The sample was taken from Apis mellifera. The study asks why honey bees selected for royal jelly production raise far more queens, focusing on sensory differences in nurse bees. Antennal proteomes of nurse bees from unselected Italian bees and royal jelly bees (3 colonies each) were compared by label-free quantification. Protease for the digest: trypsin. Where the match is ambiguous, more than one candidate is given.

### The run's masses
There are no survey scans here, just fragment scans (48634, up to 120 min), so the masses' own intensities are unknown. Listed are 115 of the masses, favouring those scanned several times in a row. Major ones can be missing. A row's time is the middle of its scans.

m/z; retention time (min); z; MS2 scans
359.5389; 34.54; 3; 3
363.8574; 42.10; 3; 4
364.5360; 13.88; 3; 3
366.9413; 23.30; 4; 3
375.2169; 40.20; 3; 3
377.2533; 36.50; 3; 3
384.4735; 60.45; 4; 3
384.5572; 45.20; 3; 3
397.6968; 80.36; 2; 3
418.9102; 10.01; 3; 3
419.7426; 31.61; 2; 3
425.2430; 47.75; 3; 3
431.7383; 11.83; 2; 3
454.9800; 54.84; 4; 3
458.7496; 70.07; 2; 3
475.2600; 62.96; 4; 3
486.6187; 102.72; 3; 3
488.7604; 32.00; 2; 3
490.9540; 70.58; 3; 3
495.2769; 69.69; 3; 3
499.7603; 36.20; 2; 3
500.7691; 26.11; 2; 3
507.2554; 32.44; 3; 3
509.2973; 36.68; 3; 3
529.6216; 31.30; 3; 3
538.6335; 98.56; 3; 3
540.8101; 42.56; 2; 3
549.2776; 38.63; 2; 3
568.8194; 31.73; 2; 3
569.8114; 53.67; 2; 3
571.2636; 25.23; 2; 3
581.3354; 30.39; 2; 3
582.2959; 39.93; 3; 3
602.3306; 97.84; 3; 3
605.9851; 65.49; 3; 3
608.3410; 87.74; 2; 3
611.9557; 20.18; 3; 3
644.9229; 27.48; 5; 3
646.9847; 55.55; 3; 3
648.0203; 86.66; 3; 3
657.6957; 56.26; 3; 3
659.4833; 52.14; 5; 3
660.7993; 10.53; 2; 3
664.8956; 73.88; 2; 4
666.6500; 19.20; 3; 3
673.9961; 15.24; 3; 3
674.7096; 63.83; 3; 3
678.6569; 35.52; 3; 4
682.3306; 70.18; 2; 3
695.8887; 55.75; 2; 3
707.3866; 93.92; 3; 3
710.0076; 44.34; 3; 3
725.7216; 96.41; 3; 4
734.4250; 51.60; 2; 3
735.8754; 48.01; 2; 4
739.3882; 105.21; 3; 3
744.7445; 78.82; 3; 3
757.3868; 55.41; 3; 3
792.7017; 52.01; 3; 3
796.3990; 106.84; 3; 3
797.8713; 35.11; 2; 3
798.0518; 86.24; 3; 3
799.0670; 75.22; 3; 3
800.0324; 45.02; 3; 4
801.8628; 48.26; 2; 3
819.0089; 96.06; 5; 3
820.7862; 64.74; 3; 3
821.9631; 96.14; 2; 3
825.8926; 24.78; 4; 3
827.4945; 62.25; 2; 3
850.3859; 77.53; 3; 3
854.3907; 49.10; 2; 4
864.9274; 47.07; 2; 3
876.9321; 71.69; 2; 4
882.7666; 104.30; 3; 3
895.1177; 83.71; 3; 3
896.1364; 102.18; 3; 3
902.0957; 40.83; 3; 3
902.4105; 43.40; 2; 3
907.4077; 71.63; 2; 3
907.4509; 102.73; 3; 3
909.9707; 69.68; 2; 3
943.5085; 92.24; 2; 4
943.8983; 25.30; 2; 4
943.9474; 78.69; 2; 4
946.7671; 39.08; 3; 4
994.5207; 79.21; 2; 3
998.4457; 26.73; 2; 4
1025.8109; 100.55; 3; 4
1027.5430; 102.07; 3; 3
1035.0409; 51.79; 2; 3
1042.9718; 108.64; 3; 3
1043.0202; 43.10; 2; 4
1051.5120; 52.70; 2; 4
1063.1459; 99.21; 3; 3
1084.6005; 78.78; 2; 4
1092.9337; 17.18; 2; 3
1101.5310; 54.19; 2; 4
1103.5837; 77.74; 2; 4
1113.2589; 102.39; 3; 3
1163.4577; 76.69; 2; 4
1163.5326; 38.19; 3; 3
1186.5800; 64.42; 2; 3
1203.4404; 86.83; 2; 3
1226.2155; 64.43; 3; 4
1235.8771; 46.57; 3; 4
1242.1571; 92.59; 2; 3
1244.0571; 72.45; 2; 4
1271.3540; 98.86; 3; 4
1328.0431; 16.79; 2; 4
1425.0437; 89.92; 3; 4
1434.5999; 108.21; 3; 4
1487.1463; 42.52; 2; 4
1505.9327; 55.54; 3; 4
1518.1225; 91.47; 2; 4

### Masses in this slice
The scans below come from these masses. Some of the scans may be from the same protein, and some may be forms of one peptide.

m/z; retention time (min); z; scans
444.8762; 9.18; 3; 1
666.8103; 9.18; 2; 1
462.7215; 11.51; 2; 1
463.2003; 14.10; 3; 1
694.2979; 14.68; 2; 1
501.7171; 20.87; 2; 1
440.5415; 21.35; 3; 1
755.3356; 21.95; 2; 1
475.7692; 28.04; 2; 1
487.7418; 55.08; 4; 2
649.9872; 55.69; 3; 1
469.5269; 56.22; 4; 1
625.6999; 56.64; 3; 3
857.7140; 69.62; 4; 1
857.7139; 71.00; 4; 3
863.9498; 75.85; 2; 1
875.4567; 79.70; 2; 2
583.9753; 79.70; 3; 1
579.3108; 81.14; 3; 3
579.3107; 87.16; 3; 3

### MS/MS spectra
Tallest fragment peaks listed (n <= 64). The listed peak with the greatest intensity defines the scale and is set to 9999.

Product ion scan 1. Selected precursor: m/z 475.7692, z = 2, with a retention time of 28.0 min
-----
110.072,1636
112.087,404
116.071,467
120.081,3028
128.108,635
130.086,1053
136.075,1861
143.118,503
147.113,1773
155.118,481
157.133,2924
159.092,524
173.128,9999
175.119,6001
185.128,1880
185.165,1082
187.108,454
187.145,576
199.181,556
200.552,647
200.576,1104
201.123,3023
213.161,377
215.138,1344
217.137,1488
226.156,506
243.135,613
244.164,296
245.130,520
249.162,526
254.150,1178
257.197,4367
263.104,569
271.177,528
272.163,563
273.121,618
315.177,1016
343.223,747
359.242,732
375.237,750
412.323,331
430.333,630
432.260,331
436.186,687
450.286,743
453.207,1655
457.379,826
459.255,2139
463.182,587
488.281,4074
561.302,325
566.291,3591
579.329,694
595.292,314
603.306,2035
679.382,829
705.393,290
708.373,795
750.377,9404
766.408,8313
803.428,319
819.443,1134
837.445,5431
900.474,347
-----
Interpretation: IASLLYDR - 99%
Interpreted peaks: imm. R-NH3 (112.087); imm. Y (136.075); a2 (157.133); y1 (175.119); b2 (185.128); a3 (244.164); b3-H2O (254.150); b3 (272.163); y2-NH3 (273.121); y3-NH3 (436.186); y3 (453.207); y4 (566.291); y5 (679.382); y6 (766.408); y7-H2O (819.443); y7 (837.445)

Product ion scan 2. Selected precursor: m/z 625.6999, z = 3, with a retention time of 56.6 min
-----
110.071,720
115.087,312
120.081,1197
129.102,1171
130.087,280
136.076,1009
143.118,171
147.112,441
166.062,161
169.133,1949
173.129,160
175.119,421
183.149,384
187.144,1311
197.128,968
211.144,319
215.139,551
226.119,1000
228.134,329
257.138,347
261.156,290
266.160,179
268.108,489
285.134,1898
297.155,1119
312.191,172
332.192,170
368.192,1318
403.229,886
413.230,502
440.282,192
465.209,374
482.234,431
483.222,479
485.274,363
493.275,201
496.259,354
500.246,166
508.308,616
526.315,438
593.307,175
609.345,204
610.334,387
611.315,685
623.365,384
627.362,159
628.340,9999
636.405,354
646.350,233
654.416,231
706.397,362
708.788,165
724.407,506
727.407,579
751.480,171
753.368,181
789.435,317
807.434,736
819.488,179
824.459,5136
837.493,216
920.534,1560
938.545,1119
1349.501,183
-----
Interpretation: FHKPITLTIPVPQAANK - 99%
Interpreted peaks: imm. H (110.071); imm. F (120.081); y1-H2O (129.102); y1-NH3 (130.087); y1 (147.112); internal-PV-CO (169.133); internal-PI-CO (183.149); internal-IT-CO (187.144); internal-PV (197.128); internal-PI (211.144); internal-IT (215.139); internal-PQ (226.119); a2 (257.138); y2 (261.156); internal-HK (266.160); b2 (285.134); internal-PQA (297.155); b5^2+ (312.191); y3 (332.192); internal-PQAA (368.192); y4 (403.229); b3 (413.230); internal-KPIT (440.282); internal-PQAAN (482.234); internal-PVPQA (493.275); b9^2+ (526.315); y6-NH3 (611.315); b5 (623.365); y6 (628.340); b6-H2O (706.397); b6 (724.407); y7 (727.407); y8-NH3 (807.434); b7-H2O (819.488); y8 (824.459); b7 (837.493); b8-H2O (920.534); b8 (938.545)

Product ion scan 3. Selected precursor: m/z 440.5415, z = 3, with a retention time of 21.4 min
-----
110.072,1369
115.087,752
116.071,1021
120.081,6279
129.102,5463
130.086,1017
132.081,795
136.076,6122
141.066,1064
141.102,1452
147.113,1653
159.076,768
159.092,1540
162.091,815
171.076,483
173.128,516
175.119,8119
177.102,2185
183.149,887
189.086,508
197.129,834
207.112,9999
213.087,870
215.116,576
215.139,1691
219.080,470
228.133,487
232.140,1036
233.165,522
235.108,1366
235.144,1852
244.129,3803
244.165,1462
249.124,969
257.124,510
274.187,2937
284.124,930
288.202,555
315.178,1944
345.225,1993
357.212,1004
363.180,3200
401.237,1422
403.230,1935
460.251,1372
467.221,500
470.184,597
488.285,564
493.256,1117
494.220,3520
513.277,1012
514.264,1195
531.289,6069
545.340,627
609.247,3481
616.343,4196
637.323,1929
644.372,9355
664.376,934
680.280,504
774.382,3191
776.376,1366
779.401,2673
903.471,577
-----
Interpretation: IKDPDAADMMGR - 99%
Interpreted peaks: y1 (175.119); y2-NH3 (215.116); y2 (232.140); b3 (357.212); y3 (363.180); y4 (494.220); y5 (609.247); y6 (680.280)

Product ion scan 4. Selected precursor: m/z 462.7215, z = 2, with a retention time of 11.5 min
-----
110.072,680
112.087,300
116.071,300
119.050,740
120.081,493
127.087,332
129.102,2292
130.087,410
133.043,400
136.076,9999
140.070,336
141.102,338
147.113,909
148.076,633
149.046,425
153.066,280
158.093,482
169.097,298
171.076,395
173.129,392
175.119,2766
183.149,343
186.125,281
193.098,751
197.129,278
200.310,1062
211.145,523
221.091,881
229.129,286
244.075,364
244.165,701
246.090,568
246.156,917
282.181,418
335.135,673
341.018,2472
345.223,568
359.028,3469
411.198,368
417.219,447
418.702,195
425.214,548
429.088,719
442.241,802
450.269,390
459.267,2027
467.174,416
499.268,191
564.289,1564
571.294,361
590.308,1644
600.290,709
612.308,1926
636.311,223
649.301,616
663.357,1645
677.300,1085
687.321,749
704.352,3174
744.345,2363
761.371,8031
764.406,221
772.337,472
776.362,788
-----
Interpretation: YGNMNVAR - 99%
Interpreted peaks: imm. R-NH3 (112.087); imm. Y (136.076); y1-NH3 (158.093); y1 (175.119); a2 (193.098); b2 (221.091); y2-NH3 (229.129); internal-NM (246.090); y2 (246.156); b3 (335.135); y3 (345.223); y4-NH3 (442.241); y4 (459.267); y5 (590.308); y6-NH3 (687.321); y6 (704.352); y7-NH3 (744.345); y7 (761.371)

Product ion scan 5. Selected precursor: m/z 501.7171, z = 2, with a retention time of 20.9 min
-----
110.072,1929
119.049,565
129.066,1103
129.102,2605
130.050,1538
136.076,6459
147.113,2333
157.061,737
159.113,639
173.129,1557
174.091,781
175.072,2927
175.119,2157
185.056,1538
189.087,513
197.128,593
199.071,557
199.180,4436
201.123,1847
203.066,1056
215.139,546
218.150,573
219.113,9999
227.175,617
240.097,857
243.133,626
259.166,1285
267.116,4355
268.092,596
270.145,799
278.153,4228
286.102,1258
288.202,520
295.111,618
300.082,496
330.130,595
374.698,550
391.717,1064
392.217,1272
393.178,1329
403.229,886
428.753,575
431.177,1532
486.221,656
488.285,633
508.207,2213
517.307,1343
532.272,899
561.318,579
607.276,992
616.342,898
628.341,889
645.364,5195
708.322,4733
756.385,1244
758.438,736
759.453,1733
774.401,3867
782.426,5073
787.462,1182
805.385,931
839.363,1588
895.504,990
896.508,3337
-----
Interpretation: YMTVDDMK - 99%
Interpreted peaks: y1-H2O (129.102); imm. Y (136.076); y1 (147.113); a2 (267.116); y2 (278.153); b2 (295.111); internal-VDD (330.130); y3 (393.178); internal-TVDD (431.177); y4 (508.207); y5 (607.276); y6 (708.322); y7 (839.363)
Probably co-isolated: DSDTSVIHQQLTR [z=3] - y1 (175.119); b2 (203.066); y4 (517.307); y5 (645.364); y6 (782.426); y7 (895.504)

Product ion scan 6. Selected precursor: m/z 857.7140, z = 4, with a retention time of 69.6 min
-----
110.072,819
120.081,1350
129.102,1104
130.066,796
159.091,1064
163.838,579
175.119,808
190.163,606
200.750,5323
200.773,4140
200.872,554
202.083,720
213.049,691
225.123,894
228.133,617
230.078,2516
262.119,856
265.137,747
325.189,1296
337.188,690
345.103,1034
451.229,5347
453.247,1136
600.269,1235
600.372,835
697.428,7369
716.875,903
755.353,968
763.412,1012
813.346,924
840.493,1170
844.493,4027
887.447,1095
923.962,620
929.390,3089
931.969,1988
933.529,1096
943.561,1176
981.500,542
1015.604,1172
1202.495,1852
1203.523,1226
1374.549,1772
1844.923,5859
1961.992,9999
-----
Interpretation: IRQEVHAVGPEGGTVSSSAVPQVQAVFPPAALTK - 60%
Interpreted peaks: imm. H (110.072); imm. F (120.081); y1-H2O (129.102); internal-QV (228.133); internal-VPQ (325.189); internal-PPAA (337.188); internal-PQVQ (453.247); y6 (600.372); y7 (697.428); b6 (763.412); y8 (844.493); b18-H2O^2+ (887.447); b19^2+ (931.969); b8 (933.529); y9 (943.561); b20^2+ (981.500); b19-H2O (1844.923); b20 (1961.992)

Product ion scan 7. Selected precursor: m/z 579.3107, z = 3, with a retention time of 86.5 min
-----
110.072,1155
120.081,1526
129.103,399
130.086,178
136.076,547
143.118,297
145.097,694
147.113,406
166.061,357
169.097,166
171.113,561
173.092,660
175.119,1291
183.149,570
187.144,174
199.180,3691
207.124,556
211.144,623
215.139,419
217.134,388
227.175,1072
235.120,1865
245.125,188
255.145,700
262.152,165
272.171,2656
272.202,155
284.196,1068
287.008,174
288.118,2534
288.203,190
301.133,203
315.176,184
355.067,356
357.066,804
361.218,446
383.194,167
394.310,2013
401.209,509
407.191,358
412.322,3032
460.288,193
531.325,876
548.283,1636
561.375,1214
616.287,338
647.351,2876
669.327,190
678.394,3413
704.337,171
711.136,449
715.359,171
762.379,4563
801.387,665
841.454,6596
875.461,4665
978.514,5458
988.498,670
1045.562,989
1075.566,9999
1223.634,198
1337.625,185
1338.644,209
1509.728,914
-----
Interpretation: ILTADFPHYFAVVSR - 99%
Interpreted peaks: imm. H (110.072); imm. F (120.081); imm. Y (136.076); internal-TA-CO (145.097); internal-TA (173.092); y1 (175.119); internal-LT-CO (187.144); a2 (199.180); internal-PH-CO (207.124); internal-LT (215.139); b2 (227.175); internal-PH (235.120); y2-NH3 (245.125); y2 (262.152); internal-TAD (288.118); y3 (361.218); y4 (460.288); y5 (531.325); internal-PHYFA (616.287); y11^2+ (669.327); y6 (678.394); internal-PHYFAV (715.359); y7 (841.454); y8 (978.514); y9 (1075.566); y13 (1509.728)
Probably co-isolated: LGILDVFEPR [z=2] - b2 (171.113); y2 (272.171); b3 (284.196); y4 (548.283); y5 (647.351); y6 (762.379); y7 (875.461); y9 (1045.562)

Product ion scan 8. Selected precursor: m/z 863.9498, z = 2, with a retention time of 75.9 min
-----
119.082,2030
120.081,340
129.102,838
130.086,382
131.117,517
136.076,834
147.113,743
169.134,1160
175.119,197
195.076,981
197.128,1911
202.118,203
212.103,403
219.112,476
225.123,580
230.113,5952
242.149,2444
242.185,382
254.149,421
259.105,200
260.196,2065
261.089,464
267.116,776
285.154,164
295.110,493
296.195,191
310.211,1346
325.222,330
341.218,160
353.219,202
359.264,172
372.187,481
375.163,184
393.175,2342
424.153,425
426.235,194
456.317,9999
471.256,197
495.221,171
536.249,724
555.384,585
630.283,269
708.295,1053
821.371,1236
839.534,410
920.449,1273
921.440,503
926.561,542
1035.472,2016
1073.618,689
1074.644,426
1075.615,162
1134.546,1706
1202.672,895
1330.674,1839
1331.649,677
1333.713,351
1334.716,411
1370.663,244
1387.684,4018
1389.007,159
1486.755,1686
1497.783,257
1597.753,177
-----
Interpretation: TQYMEFSGNLVPVLK selected as M+1 - 99%
Interpreted peaks: imm. F (120.081); y1-H2O (129.102); y1-NH3 (130.086); imm. Y (136.076); y1 (147.113); internal-VP-CO (169.134); internal-VP (197.128); a2 (202.118); b2-H2O (212.103); b2 (230.113); y2-H2O (242.185); internal-SGN (259.105); y2 (260.196); internal-ME (261.089); internal-YM-CO (267.116); internal-GNL (285.154); internal-YM (295.110); internal-VPV (296.195); internal-LVP (310.211); y3 (359.264); internal-SGNL (372.187); b3-H2O (375.163); b3 (393.175); internal-YME (424.153); y4 (456.317); y5 (555.384); y8 (839.534); y9 (926.561); y11 (1202.672); y12 (1333.713); y12 isotope (1334.716)

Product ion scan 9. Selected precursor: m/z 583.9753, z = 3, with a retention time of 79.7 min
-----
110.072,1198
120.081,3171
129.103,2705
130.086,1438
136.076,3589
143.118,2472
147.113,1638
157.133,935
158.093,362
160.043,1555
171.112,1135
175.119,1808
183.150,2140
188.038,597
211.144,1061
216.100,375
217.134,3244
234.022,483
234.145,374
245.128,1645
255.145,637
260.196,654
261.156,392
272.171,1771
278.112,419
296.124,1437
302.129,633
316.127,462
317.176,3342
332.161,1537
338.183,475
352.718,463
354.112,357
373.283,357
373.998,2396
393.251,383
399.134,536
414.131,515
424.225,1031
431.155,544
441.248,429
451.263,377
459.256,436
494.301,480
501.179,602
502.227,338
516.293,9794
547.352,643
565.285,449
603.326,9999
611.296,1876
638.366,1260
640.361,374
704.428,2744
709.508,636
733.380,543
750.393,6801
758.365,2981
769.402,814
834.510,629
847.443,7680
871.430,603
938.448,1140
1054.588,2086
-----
Interpretation: AVWEDVTGSTPLTFVK - 90%
Interpreted peaks: imm. F (120.081); y1-H2O (129.103); y1-NH3 (130.086); a2 (143.118); y1 (147.113); b2 (171.112); y6^2+ (352.718); y3 (393.251); y4 (494.301); y6 (704.428)

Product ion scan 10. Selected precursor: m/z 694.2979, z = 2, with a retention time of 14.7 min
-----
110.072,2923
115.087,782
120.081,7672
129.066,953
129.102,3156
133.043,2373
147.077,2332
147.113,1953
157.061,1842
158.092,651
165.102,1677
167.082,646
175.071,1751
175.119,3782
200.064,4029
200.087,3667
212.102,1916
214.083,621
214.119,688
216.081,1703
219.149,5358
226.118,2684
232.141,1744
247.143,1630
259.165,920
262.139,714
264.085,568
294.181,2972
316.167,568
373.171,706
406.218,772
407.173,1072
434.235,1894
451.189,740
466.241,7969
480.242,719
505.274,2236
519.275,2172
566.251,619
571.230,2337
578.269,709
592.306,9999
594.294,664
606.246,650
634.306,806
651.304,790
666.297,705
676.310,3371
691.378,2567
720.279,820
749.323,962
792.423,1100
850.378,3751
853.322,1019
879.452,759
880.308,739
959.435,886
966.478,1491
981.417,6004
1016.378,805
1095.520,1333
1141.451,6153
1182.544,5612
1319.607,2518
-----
Interpretation: VFC[+57.0215]MTDDKEDK - 99%
Interpreted peaks: imm. F (120.081); y1-H2O (129.102); imm. C(cam) (133.043); y1 (147.113); a2 (219.149); b2 (247.143); y2 (262.139); y3-H2O (373.171); b3 (407.173); y4 (519.275); y9^2+ (571.230); y5 (634.306); y6 (749.323); y7 (850.378); y8 (981.417); y9 (1141.451)
Probably co-isolated: SSGSNDTLHSESSTVSASATR [z=3] - b2 (175.071); y1 (175.119); y4 (434.235); y5 (505.274); y6 (592.306); y8 (792.423); y9 (879.452); y10 (966.478); y11 (1095.520)

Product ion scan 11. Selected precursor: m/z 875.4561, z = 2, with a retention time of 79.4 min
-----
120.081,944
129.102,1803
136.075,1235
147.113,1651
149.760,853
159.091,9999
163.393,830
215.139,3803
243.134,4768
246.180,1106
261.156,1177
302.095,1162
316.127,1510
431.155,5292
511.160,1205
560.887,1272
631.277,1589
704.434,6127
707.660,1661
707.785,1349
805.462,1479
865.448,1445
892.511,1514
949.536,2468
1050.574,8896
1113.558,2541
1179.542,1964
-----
Interpretation: AVWEDVTGSTPLTFVK - 90%
Interpreted peaks: imm. F (120.081); y1-H2O (129.102); y1 (147.113); imm. W (159.091); internal-LT (215.139); y2 (246.180); internal-WE (316.127); internal-WED (431.155); y6 (704.434); y8 (892.511); y9 (949.536); y10 (1050.574)

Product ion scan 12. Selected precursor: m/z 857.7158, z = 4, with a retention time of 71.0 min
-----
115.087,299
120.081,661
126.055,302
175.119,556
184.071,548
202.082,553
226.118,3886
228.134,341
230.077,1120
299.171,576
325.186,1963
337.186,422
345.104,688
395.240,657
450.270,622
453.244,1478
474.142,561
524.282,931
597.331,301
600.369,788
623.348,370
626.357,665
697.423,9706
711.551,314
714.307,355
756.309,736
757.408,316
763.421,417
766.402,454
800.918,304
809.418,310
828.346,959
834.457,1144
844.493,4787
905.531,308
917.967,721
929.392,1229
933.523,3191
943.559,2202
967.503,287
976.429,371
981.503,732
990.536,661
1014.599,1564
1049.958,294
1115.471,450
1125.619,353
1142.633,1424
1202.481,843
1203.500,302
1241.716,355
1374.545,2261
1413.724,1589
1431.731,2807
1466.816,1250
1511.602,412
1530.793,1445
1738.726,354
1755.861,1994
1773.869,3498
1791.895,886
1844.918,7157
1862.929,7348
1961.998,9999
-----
Interpretation: IRQEVHAVGPEGGTVSSSAVPQVQAVFPPAALTK - 99%
Interpreted peaks: imm. F (120.081); internal-PQ (226.118); internal-QV (228.134); internal-VQA (299.171); internal-VPQ (325.186); internal-PPAA (337.186); internal-PPAAL (450.270); internal-PQVQ (453.244); internal-PQVQA (524.282); y6 (600.369); internal-PQVQAV (623.348); b5 (626.357); y7 (697.423); b6 (763.421); b16^2+ (809.418); b7 (834.457); y8 (844.493); a8 (905.531); b8 (933.523); y9 (943.559); b20^2+ (981.503); b9 (990.536); y10 (1014.599); y11-NH3 (1125.619); y12 (1241.716); b14-H2O (1413.724); b14 (1431.731); b15 (1530.793); b18-H2O (1773.869); b18 (1791.895); b19-H2O (1844.918); b19 (1862.929); b20 (1961.998)

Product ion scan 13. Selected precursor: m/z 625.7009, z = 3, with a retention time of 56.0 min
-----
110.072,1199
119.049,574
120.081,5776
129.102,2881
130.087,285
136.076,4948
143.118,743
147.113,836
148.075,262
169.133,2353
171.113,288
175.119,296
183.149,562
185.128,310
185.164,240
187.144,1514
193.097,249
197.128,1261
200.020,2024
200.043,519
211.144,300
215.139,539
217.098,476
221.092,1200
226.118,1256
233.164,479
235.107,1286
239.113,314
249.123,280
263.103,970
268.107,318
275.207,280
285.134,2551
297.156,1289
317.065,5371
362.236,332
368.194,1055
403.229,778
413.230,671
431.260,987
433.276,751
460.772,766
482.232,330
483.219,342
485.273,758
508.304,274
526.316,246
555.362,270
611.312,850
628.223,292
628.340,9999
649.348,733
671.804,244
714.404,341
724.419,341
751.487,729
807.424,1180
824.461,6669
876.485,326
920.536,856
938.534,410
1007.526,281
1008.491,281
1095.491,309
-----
Same precursor as scan 2. Shared peaks include scan 2's b3, b6, b8, b9^2+, y1, y4, y6 and y8.
Interpretation: FHKPITLTIPVPQAANK - 99%
Interpreted peaks: imm. H (110.072); imm. F (120.081); y1-H2O (129.102); y1-NH3 (130.087); y1 (147.113); internal-PV-CO (169.133); internal-PI-CO (183.149); internal-IT-CO (187.144); internal-PV (197.128); internal-PI (211.144); internal-IT (215.139); internal-PQ (226.118); b2 (285.134); internal-PQA (297.156); internal-PQAA (368.194); y4 (403.229); b3 (413.230); b8-H2O^2+ (460.772); internal-PQAAN (482.232); b9^2+ (526.316); y6-NH3 (611.312); y6 (628.340); b6 (724.419); y8-NH3 (807.424); y8 (824.461); b8-H2O (920.536); b8 (938.534)

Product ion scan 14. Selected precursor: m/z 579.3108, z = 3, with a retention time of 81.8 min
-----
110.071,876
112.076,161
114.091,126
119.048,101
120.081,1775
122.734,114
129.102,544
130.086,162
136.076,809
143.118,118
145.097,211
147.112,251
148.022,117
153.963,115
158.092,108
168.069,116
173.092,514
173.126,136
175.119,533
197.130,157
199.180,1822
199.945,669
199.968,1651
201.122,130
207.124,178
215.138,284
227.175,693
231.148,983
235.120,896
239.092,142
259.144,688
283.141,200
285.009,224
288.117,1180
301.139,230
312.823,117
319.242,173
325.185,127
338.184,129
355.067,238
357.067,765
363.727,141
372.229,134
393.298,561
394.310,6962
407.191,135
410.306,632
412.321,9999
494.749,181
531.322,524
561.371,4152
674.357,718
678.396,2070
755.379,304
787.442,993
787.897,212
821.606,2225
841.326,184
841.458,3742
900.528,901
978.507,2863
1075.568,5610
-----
Same precursor as scan 7, but 5 min earlier. Recurring here: that scan's b2, y1, y5, y6, y7, y8 and y9.
Interpretation: ILTADFPHYFAVVSR - 99%
Interpreted peaks: imm. H (110.071); imm. F (120.081); imm. Y (136.076); y1-NH3 (158.092); y1 (175.119); a2 (199.180); b2 (227.175); internal-TAD (288.117); y5 (531.322); y6 (678.396); y13^2+ (755.379); y7 (841.458); y8 (978.507); y9 (1075.568)

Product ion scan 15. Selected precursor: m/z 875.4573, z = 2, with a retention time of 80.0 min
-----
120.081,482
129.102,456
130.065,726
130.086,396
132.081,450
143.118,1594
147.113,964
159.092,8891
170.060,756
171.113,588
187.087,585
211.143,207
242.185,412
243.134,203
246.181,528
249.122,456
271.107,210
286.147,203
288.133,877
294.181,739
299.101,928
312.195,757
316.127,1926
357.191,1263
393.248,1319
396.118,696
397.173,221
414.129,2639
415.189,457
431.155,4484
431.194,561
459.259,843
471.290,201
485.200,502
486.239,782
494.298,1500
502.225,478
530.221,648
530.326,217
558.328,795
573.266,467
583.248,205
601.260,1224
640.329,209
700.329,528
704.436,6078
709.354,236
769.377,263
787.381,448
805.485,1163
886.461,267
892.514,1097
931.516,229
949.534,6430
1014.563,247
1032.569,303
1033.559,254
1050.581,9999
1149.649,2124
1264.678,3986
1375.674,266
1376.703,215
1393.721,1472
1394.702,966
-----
Same precursor as scan 11. Recurring here: that scan's y1, y2, y6, y8, y9 and y10.
Interpretation: AVWEDVTGSTPLTFVK - 99%
Interpreted peaks: imm. F (120.081); y1-H2O (129.102); y1-NH3 (130.086); a2 (143.118); y1 (147.113); imm. W (159.092); b2 (171.113); internal-PL (211.143); y2 (246.181); internal-TF (249.122); internal-WE-CO (288.133); internal-WE (316.127); b3 (357.191); y3 (393.248); internal-WED (431.155); internal-PLTF (459.259); b4 (486.239); y4 (494.298); internal-VWED (530.221); internal-PLTFV (558.328); a5 (573.266); b5-H2O (583.248); b5 (601.260); b6 (700.329); y6 (704.436); y7 (805.485); y8 (892.514); y9-H2O (931.516); y9 (949.534); y10-H2O (1032.569); y10-NH3 (1033.559); y10 (1050.581); y11 (1149.649); y12 (1264.678); y13-NH3 (1376.703); y13 (1393.721)

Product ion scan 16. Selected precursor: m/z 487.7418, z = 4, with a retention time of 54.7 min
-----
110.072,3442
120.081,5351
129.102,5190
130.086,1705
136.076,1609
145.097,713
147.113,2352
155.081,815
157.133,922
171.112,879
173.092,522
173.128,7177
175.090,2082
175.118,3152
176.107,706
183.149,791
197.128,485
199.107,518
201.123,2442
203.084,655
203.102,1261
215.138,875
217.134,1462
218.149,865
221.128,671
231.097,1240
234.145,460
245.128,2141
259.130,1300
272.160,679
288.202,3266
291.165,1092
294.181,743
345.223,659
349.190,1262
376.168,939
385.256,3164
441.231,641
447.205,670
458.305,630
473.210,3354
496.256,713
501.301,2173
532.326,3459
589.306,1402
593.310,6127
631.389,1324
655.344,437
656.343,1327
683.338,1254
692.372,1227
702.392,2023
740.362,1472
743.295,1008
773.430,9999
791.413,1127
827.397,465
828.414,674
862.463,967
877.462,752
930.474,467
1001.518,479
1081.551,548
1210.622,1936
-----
Interpretation: MATELYTHATHVPFMAK - 99%
Interpreted peaks: imm. H (110.072); imm. F (120.081); y1-H2O (129.102); y1-NH3 (130.086); imm. Y (136.076); y1 (147.113); a2 (175.090); y2-NH3 (201.123); b2 (203.084); y2 (218.149); y3 (349.190); internal-PFM (376.168); internal-HATH (447.205); internal-YTHA (473.210); y4 (496.256); y5 (593.310); y6 (692.372); y8 (930.474); y9 (1001.518)

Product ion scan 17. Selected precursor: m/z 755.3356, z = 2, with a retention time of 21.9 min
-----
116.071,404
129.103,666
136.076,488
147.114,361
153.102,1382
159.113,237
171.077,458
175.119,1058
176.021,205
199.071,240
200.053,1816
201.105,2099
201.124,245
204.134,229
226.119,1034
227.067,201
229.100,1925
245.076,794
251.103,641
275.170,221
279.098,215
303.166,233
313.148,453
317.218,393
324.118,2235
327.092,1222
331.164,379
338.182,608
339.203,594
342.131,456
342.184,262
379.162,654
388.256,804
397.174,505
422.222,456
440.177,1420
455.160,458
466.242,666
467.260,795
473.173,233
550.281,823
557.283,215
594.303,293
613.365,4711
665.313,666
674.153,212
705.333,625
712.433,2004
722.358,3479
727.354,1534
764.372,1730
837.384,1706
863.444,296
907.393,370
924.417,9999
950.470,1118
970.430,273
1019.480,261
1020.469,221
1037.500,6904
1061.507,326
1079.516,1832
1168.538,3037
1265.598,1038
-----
Interpretation: EDPMLSDQQQYR - 99%
Interpreted peaks: imm. Y (136.076); y1 (175.119); internal-PM-CO (201.105); internal-LS (201.124); b2-H2O (227.067); internal-PM (229.100); b2 (245.076); b3-H2O (324.118); y2 (338.182); b3 (342.131); internal-PML (342.184); b4-H2O (455.160); y3 (466.242); b4 (473.173); y4 (594.303); y5-NH3 (705.333); y5 (722.358); y6 (837.384); y7-NH3 (907.393); y7 (924.417); y8-H2O (1019.480); y8-NH3 (1020.469); y8 (1037.500); y9 (1168.538); y10 (1265.598)
Probably co-isolated: VSSGVESVVDGASSTK [z=2] - y1 (147.114); y4 (422.222); y6 (550.281); y7 (665.313); y9 (863.444); y11 (1079.516)

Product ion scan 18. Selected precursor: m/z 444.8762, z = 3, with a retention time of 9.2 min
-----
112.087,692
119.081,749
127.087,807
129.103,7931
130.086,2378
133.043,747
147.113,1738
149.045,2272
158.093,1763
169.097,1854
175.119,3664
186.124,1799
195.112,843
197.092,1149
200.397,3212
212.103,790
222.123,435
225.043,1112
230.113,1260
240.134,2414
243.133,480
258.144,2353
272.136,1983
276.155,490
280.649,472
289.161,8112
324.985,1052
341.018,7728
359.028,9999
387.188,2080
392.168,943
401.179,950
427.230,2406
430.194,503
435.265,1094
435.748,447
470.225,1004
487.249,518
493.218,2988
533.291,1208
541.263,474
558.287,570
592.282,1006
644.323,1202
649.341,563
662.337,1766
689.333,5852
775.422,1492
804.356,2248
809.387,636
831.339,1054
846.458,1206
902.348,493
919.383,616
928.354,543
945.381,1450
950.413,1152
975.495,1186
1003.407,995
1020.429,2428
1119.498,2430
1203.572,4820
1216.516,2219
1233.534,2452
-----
Interpretation: VNVTDDERDNR - 99%
Interpreted peaks: imm. R-NH3 (112.087); y1-NH3 (158.093); y1 (175.119); a2 (186.124); b2-NH3 (197.092); y2-NH3 (272.136); y4^2+ (280.649); y2 (289.161); internal-DER (401.179); internal-NVTD (430.194); y5 (689.333); y6 (804.356); y7-NH3 (902.348); y7 (919.383); y8-NH3 (1003.407); y8 (1020.429); y9 (1119.498); y10-NH3 (1216.516); y10 (1233.534)
Probably co-isolated: KTQEALEKEEK [z=3] - y1 (147.113); y2 (276.155); b4 (487.249); y4 (533.291); b5 (558.287); y5 (662.337); y6 (775.422); y7 (846.458); y8 (975.495)

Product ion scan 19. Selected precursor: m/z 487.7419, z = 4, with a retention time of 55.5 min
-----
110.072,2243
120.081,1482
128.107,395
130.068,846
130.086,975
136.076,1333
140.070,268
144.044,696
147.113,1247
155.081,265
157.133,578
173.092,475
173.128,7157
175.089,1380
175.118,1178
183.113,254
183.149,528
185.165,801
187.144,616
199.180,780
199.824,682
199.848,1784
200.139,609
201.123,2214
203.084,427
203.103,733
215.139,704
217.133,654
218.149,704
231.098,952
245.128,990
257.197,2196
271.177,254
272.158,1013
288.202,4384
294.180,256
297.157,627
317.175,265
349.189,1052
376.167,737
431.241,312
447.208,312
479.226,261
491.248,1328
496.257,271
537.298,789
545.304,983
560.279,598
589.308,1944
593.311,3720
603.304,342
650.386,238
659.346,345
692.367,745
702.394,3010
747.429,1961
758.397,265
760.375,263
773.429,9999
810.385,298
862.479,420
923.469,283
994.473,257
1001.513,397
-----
Same precursor as scan 16. Shared peaks include that scan's b2, y1, y2, y3, y4, y5, y6 and y9.
Interpretation: MATELYTHATHVPFMAK - 99%
Interpreted peaks: imm. H (110.072); imm. F (120.081); y1-NH3 (130.086); imm. Y (136.076); y1 (147.113); a2 (175.089); y2-H2O (200.139); y2-NH3 (201.123); b2 (203.084); y2 (218.149); y5^2+ (297.157); y3 (349.189); internal-PFM (376.167); internal-HATH (447.208); y4-NH3 (479.226); y4 (496.257); y5 (593.311); y6 (692.367); y13^2+ (758.397); y9 (1001.513)

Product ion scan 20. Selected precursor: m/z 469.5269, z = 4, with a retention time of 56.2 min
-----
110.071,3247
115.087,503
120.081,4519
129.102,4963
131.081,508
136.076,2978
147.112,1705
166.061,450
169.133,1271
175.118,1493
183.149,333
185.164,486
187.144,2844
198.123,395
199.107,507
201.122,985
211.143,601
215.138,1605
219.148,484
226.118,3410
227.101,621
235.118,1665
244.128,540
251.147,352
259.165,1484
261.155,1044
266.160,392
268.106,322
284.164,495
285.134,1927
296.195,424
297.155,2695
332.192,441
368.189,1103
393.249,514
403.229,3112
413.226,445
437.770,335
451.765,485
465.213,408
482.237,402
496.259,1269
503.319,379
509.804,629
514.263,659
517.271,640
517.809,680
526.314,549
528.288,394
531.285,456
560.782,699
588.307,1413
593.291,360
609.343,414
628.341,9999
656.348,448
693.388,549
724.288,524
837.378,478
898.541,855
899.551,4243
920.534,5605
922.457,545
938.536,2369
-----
Same neutral mass as scan 2, at another charge and at about the same time. Recurring here: scan 2's b3, b8, b9^2+, y1, y2, y3, y4 and y6.
Interpretation: FHKPITLTIPVPQAANK - 99%
Interpreted peaks: imm. H (110.071); imm. F (120.081); y1-H2O (129.102); y2^2+ (131.081); y1 (147.112); internal-PI-CO (183.149); internal-IT-CO (187.144); internal-PQ-CO (198.123); internal-PI (211.143); internal-IT (215.138); internal-PQ (226.118); y2-NH3 (244.128); y2 (261.155); internal-HK (266.160); b2 (285.134); internal-PQA (297.155); y3 (332.192); internal-PQAA (368.189); y4 (403.229); b3 (413.226); internal-PQAAN (482.237); y5-NH3 (514.263); b9-NH3^2+ (517.809); b9^2+ (526.314); y5 (531.285); y6 (628.341); b8-H2O (920.534); b8 (938.536)

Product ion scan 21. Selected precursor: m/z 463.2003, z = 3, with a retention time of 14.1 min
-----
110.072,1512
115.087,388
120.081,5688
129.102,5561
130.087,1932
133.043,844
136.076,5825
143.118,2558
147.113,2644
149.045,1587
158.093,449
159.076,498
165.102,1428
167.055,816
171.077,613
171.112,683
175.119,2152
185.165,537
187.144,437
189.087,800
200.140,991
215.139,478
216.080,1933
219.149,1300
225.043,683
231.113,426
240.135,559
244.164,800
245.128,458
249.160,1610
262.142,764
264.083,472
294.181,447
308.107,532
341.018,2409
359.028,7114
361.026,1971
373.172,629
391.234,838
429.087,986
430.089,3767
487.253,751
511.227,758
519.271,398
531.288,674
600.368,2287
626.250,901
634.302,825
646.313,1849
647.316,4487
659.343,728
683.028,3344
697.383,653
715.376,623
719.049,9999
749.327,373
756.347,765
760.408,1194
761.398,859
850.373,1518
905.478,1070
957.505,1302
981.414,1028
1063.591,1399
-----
The same neutral mass as scan 10, at another charge. Shared peaks include that scan's y1, y2, y4, y5, y6, y7 and y8.
Interpretation: VFC[+57.0215]MTDDKEDK - 99%
Interpreted peaks: imm. F (120.081); y1-H2O (129.102); y1-NH3 (130.087); imm. C(cam) (133.043); y1 (147.113); a2 (219.149); y2 (262.142); y3-H2O (373.172); y4 (519.271); y5 (634.302); y6 (749.327); y7 (850.373); y8 (981.414)

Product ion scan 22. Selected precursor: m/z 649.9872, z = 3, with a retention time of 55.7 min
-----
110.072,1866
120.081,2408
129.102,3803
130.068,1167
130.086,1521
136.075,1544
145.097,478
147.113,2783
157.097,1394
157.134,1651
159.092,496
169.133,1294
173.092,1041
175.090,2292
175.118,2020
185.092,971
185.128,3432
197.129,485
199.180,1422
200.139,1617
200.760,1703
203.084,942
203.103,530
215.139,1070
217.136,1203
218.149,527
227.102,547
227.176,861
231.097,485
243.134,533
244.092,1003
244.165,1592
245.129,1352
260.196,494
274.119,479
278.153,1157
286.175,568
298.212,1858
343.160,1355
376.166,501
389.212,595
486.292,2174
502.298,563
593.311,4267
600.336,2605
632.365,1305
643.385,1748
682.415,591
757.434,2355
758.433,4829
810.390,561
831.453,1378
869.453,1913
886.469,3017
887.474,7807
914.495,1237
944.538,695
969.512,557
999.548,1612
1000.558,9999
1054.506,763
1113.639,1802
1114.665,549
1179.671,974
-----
The same neutral mass as scan 19, in a different charge state and at about the same time. Shared peaks include scan 19's b2, y1, y2 and y5.
Interpretation: MATELYTHATHVPFMAK - 90%
Interpreted peaks: imm. H (110.072); imm. F (120.081); y1-H2O (129.102); y1-NH3 (130.086); imm. Y (136.075); y1 (147.113); a2 (175.090); y2-H2O (200.139); b2 (203.084); y2 (218.149); y5 (593.311)
Probably co-isolated: TALAIDTIINQK [z=2] - b2 (173.092); b3 (286.175); y3 (389.212); y4 (502.298); y7 (831.453); y8 (944.538)

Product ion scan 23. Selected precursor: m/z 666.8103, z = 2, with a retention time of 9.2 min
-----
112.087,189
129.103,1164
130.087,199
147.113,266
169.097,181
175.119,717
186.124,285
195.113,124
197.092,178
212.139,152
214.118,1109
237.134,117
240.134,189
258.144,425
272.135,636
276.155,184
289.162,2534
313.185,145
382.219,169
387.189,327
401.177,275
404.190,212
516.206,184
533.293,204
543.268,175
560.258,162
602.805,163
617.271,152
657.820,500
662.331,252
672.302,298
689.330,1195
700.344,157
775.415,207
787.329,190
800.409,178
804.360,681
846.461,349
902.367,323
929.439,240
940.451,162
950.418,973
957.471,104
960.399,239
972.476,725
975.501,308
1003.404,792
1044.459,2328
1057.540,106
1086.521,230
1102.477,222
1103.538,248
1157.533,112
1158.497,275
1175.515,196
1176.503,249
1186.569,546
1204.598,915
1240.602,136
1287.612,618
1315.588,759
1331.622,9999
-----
The same neutral mass as scan 18, at another charge and at about the same time. Recurring here: scan 18's y1, y2, y5 and y6.
Interpretation: VNVTDDERDNR - 99%
Interpreted peaks: imm. R-NH3 (112.087); y1 (175.119); a2 (186.124); b2-NH3 (197.092); b2 (214.118); y2-NH3 (272.135); y2 (289.162); b3 (313.185); internal-DER (401.177); y3 (404.190); internal-DDER (516.206); y4-NH3 (543.268); y9^2+ (560.258); y10^2+ (617.271); y5-NH3 (672.302); y5 (689.330); y6-NH3 (787.329); y6 (804.360); y7-NH3 (902.367); b8 (929.439); y8-NH3 (1003.404); b9 (1044.459); y9-NH3 (1102.477); b10 (1158.497)
Probably co-isolated: KTQEALEKEEK [z=2] - y1 (147.113); y2 (276.155); y4 (533.293); y5 (662.331); y6 (775.415); y7 (846.461); y8 (975.501); y10 (1204.598)

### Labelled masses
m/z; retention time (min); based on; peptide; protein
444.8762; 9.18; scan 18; VNVTDDERDNR; Microtubule-associated protein futsch isoform X1 (A0A7M7L2Y3)
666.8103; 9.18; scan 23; VNVTDDERDNR; Microtubule-associated protein futsch isoform X1 (A0A7M7L2Y3)
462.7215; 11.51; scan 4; YGNMNVAR; Microtubule-associated protein futsch isoform X1 (A0A7M7L2Y3)
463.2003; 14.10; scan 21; VFC[+57.0215]MTDDKEDK; Microtubule-associated protein futsch isoform X1 (A0A7M7L2Y3)
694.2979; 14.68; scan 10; VFC[+57.0215]MTDDKEDK; Microtubule-associated protein futsch isoform X1 (A0A7M7L2Y3)
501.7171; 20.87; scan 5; YMTVDDMK; Microtubule-associated protein futsch isoform X1 (A0A7M7L2Y3)
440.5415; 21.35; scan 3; IKDPDAADMMGR; Microtubule-associated protein futsch isoform X1 (A0A7M7L2Y3)
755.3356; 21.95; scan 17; EDPMLSDQQQYR; Microtubule-associated protein futsch isoform X1 (A0A7M7L2Y3)
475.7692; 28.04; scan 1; IASLLYDR; Microtubule-associated protein futsch isoform X1 (A0A7M7L2Y3)
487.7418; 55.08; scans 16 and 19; MATELYTHATHVPFMAK; Microtubule-associated protein futsch isoform X1 (A0A7M7L2Y3)
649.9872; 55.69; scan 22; MATELYTHATHVPFMAK; Microtubule-associated protein futsch isoform X1 (A0A7M7L2Y3)
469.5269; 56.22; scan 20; FHKPITLTIPVPQAANK; Microtubule-associated protein futsch isoform X1 (A0A7M7L2Y3)
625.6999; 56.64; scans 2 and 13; FHKPITLTIPVPQAANK; Microtubule-associated protein futsch isoform X1 (A0A7M7L2Y3)
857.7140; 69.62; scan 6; IRQEVHAVGPEGGTVSSSAVPQVQAVFPPAALTK (uncertain); Microtubule-associated protein futsch isoform X1 (A0A7M7L2Y3), if the peptide is right
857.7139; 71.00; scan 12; IRQEVHAVGPEGGTVSSSAVPQVQAVFPPAALTK; Microtubule-associated protein futsch isoform X1 (A0A7M7L2Y3)
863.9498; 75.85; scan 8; TQYMEFSGNLVPVLK selected as M+1; Microtubule-associated protein futsch isoform X1 (A0A7M7L2Y3)
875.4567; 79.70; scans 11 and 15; AVWEDVTGSTPLTFVK; Microtubule-associated protein futsch isoform X1 (A0A7M7L2Y3)
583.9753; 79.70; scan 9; AVWEDVTGSTPLTFVK; Microtubule-associated protein futsch isoform X1 (A0A7M7L2Y3)
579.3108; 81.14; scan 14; ILTADFPHYFAVVSR; Microtubule-associated protein futsch isoform X1 (A0A7M7L2Y3)
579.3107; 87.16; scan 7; ILTADFPHYFAVVSR; Microtubule-associated protein futsch isoform X1 (A0A7M7L2Y3)

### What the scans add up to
- Scans 1, 2, 3, 4, 5, 7, 8, 9, 10, 11, 12, 13, 14, 15, 16, 17, 18, 19, 20, 21, 22 and 23: 13 peptides of Microtubule-associated protein futsch isoform X1 (LOC409051, A0A7M7L2Y3). These scans cover residues 287-294, 612-619, 929-948, 957-967, 1182-1230, 1269-1285, 1316-1331, 1358-1374, 1391-1401, 1425-1439 and 1462-1473 of its 6124 residues. Scan 6 may belong here too.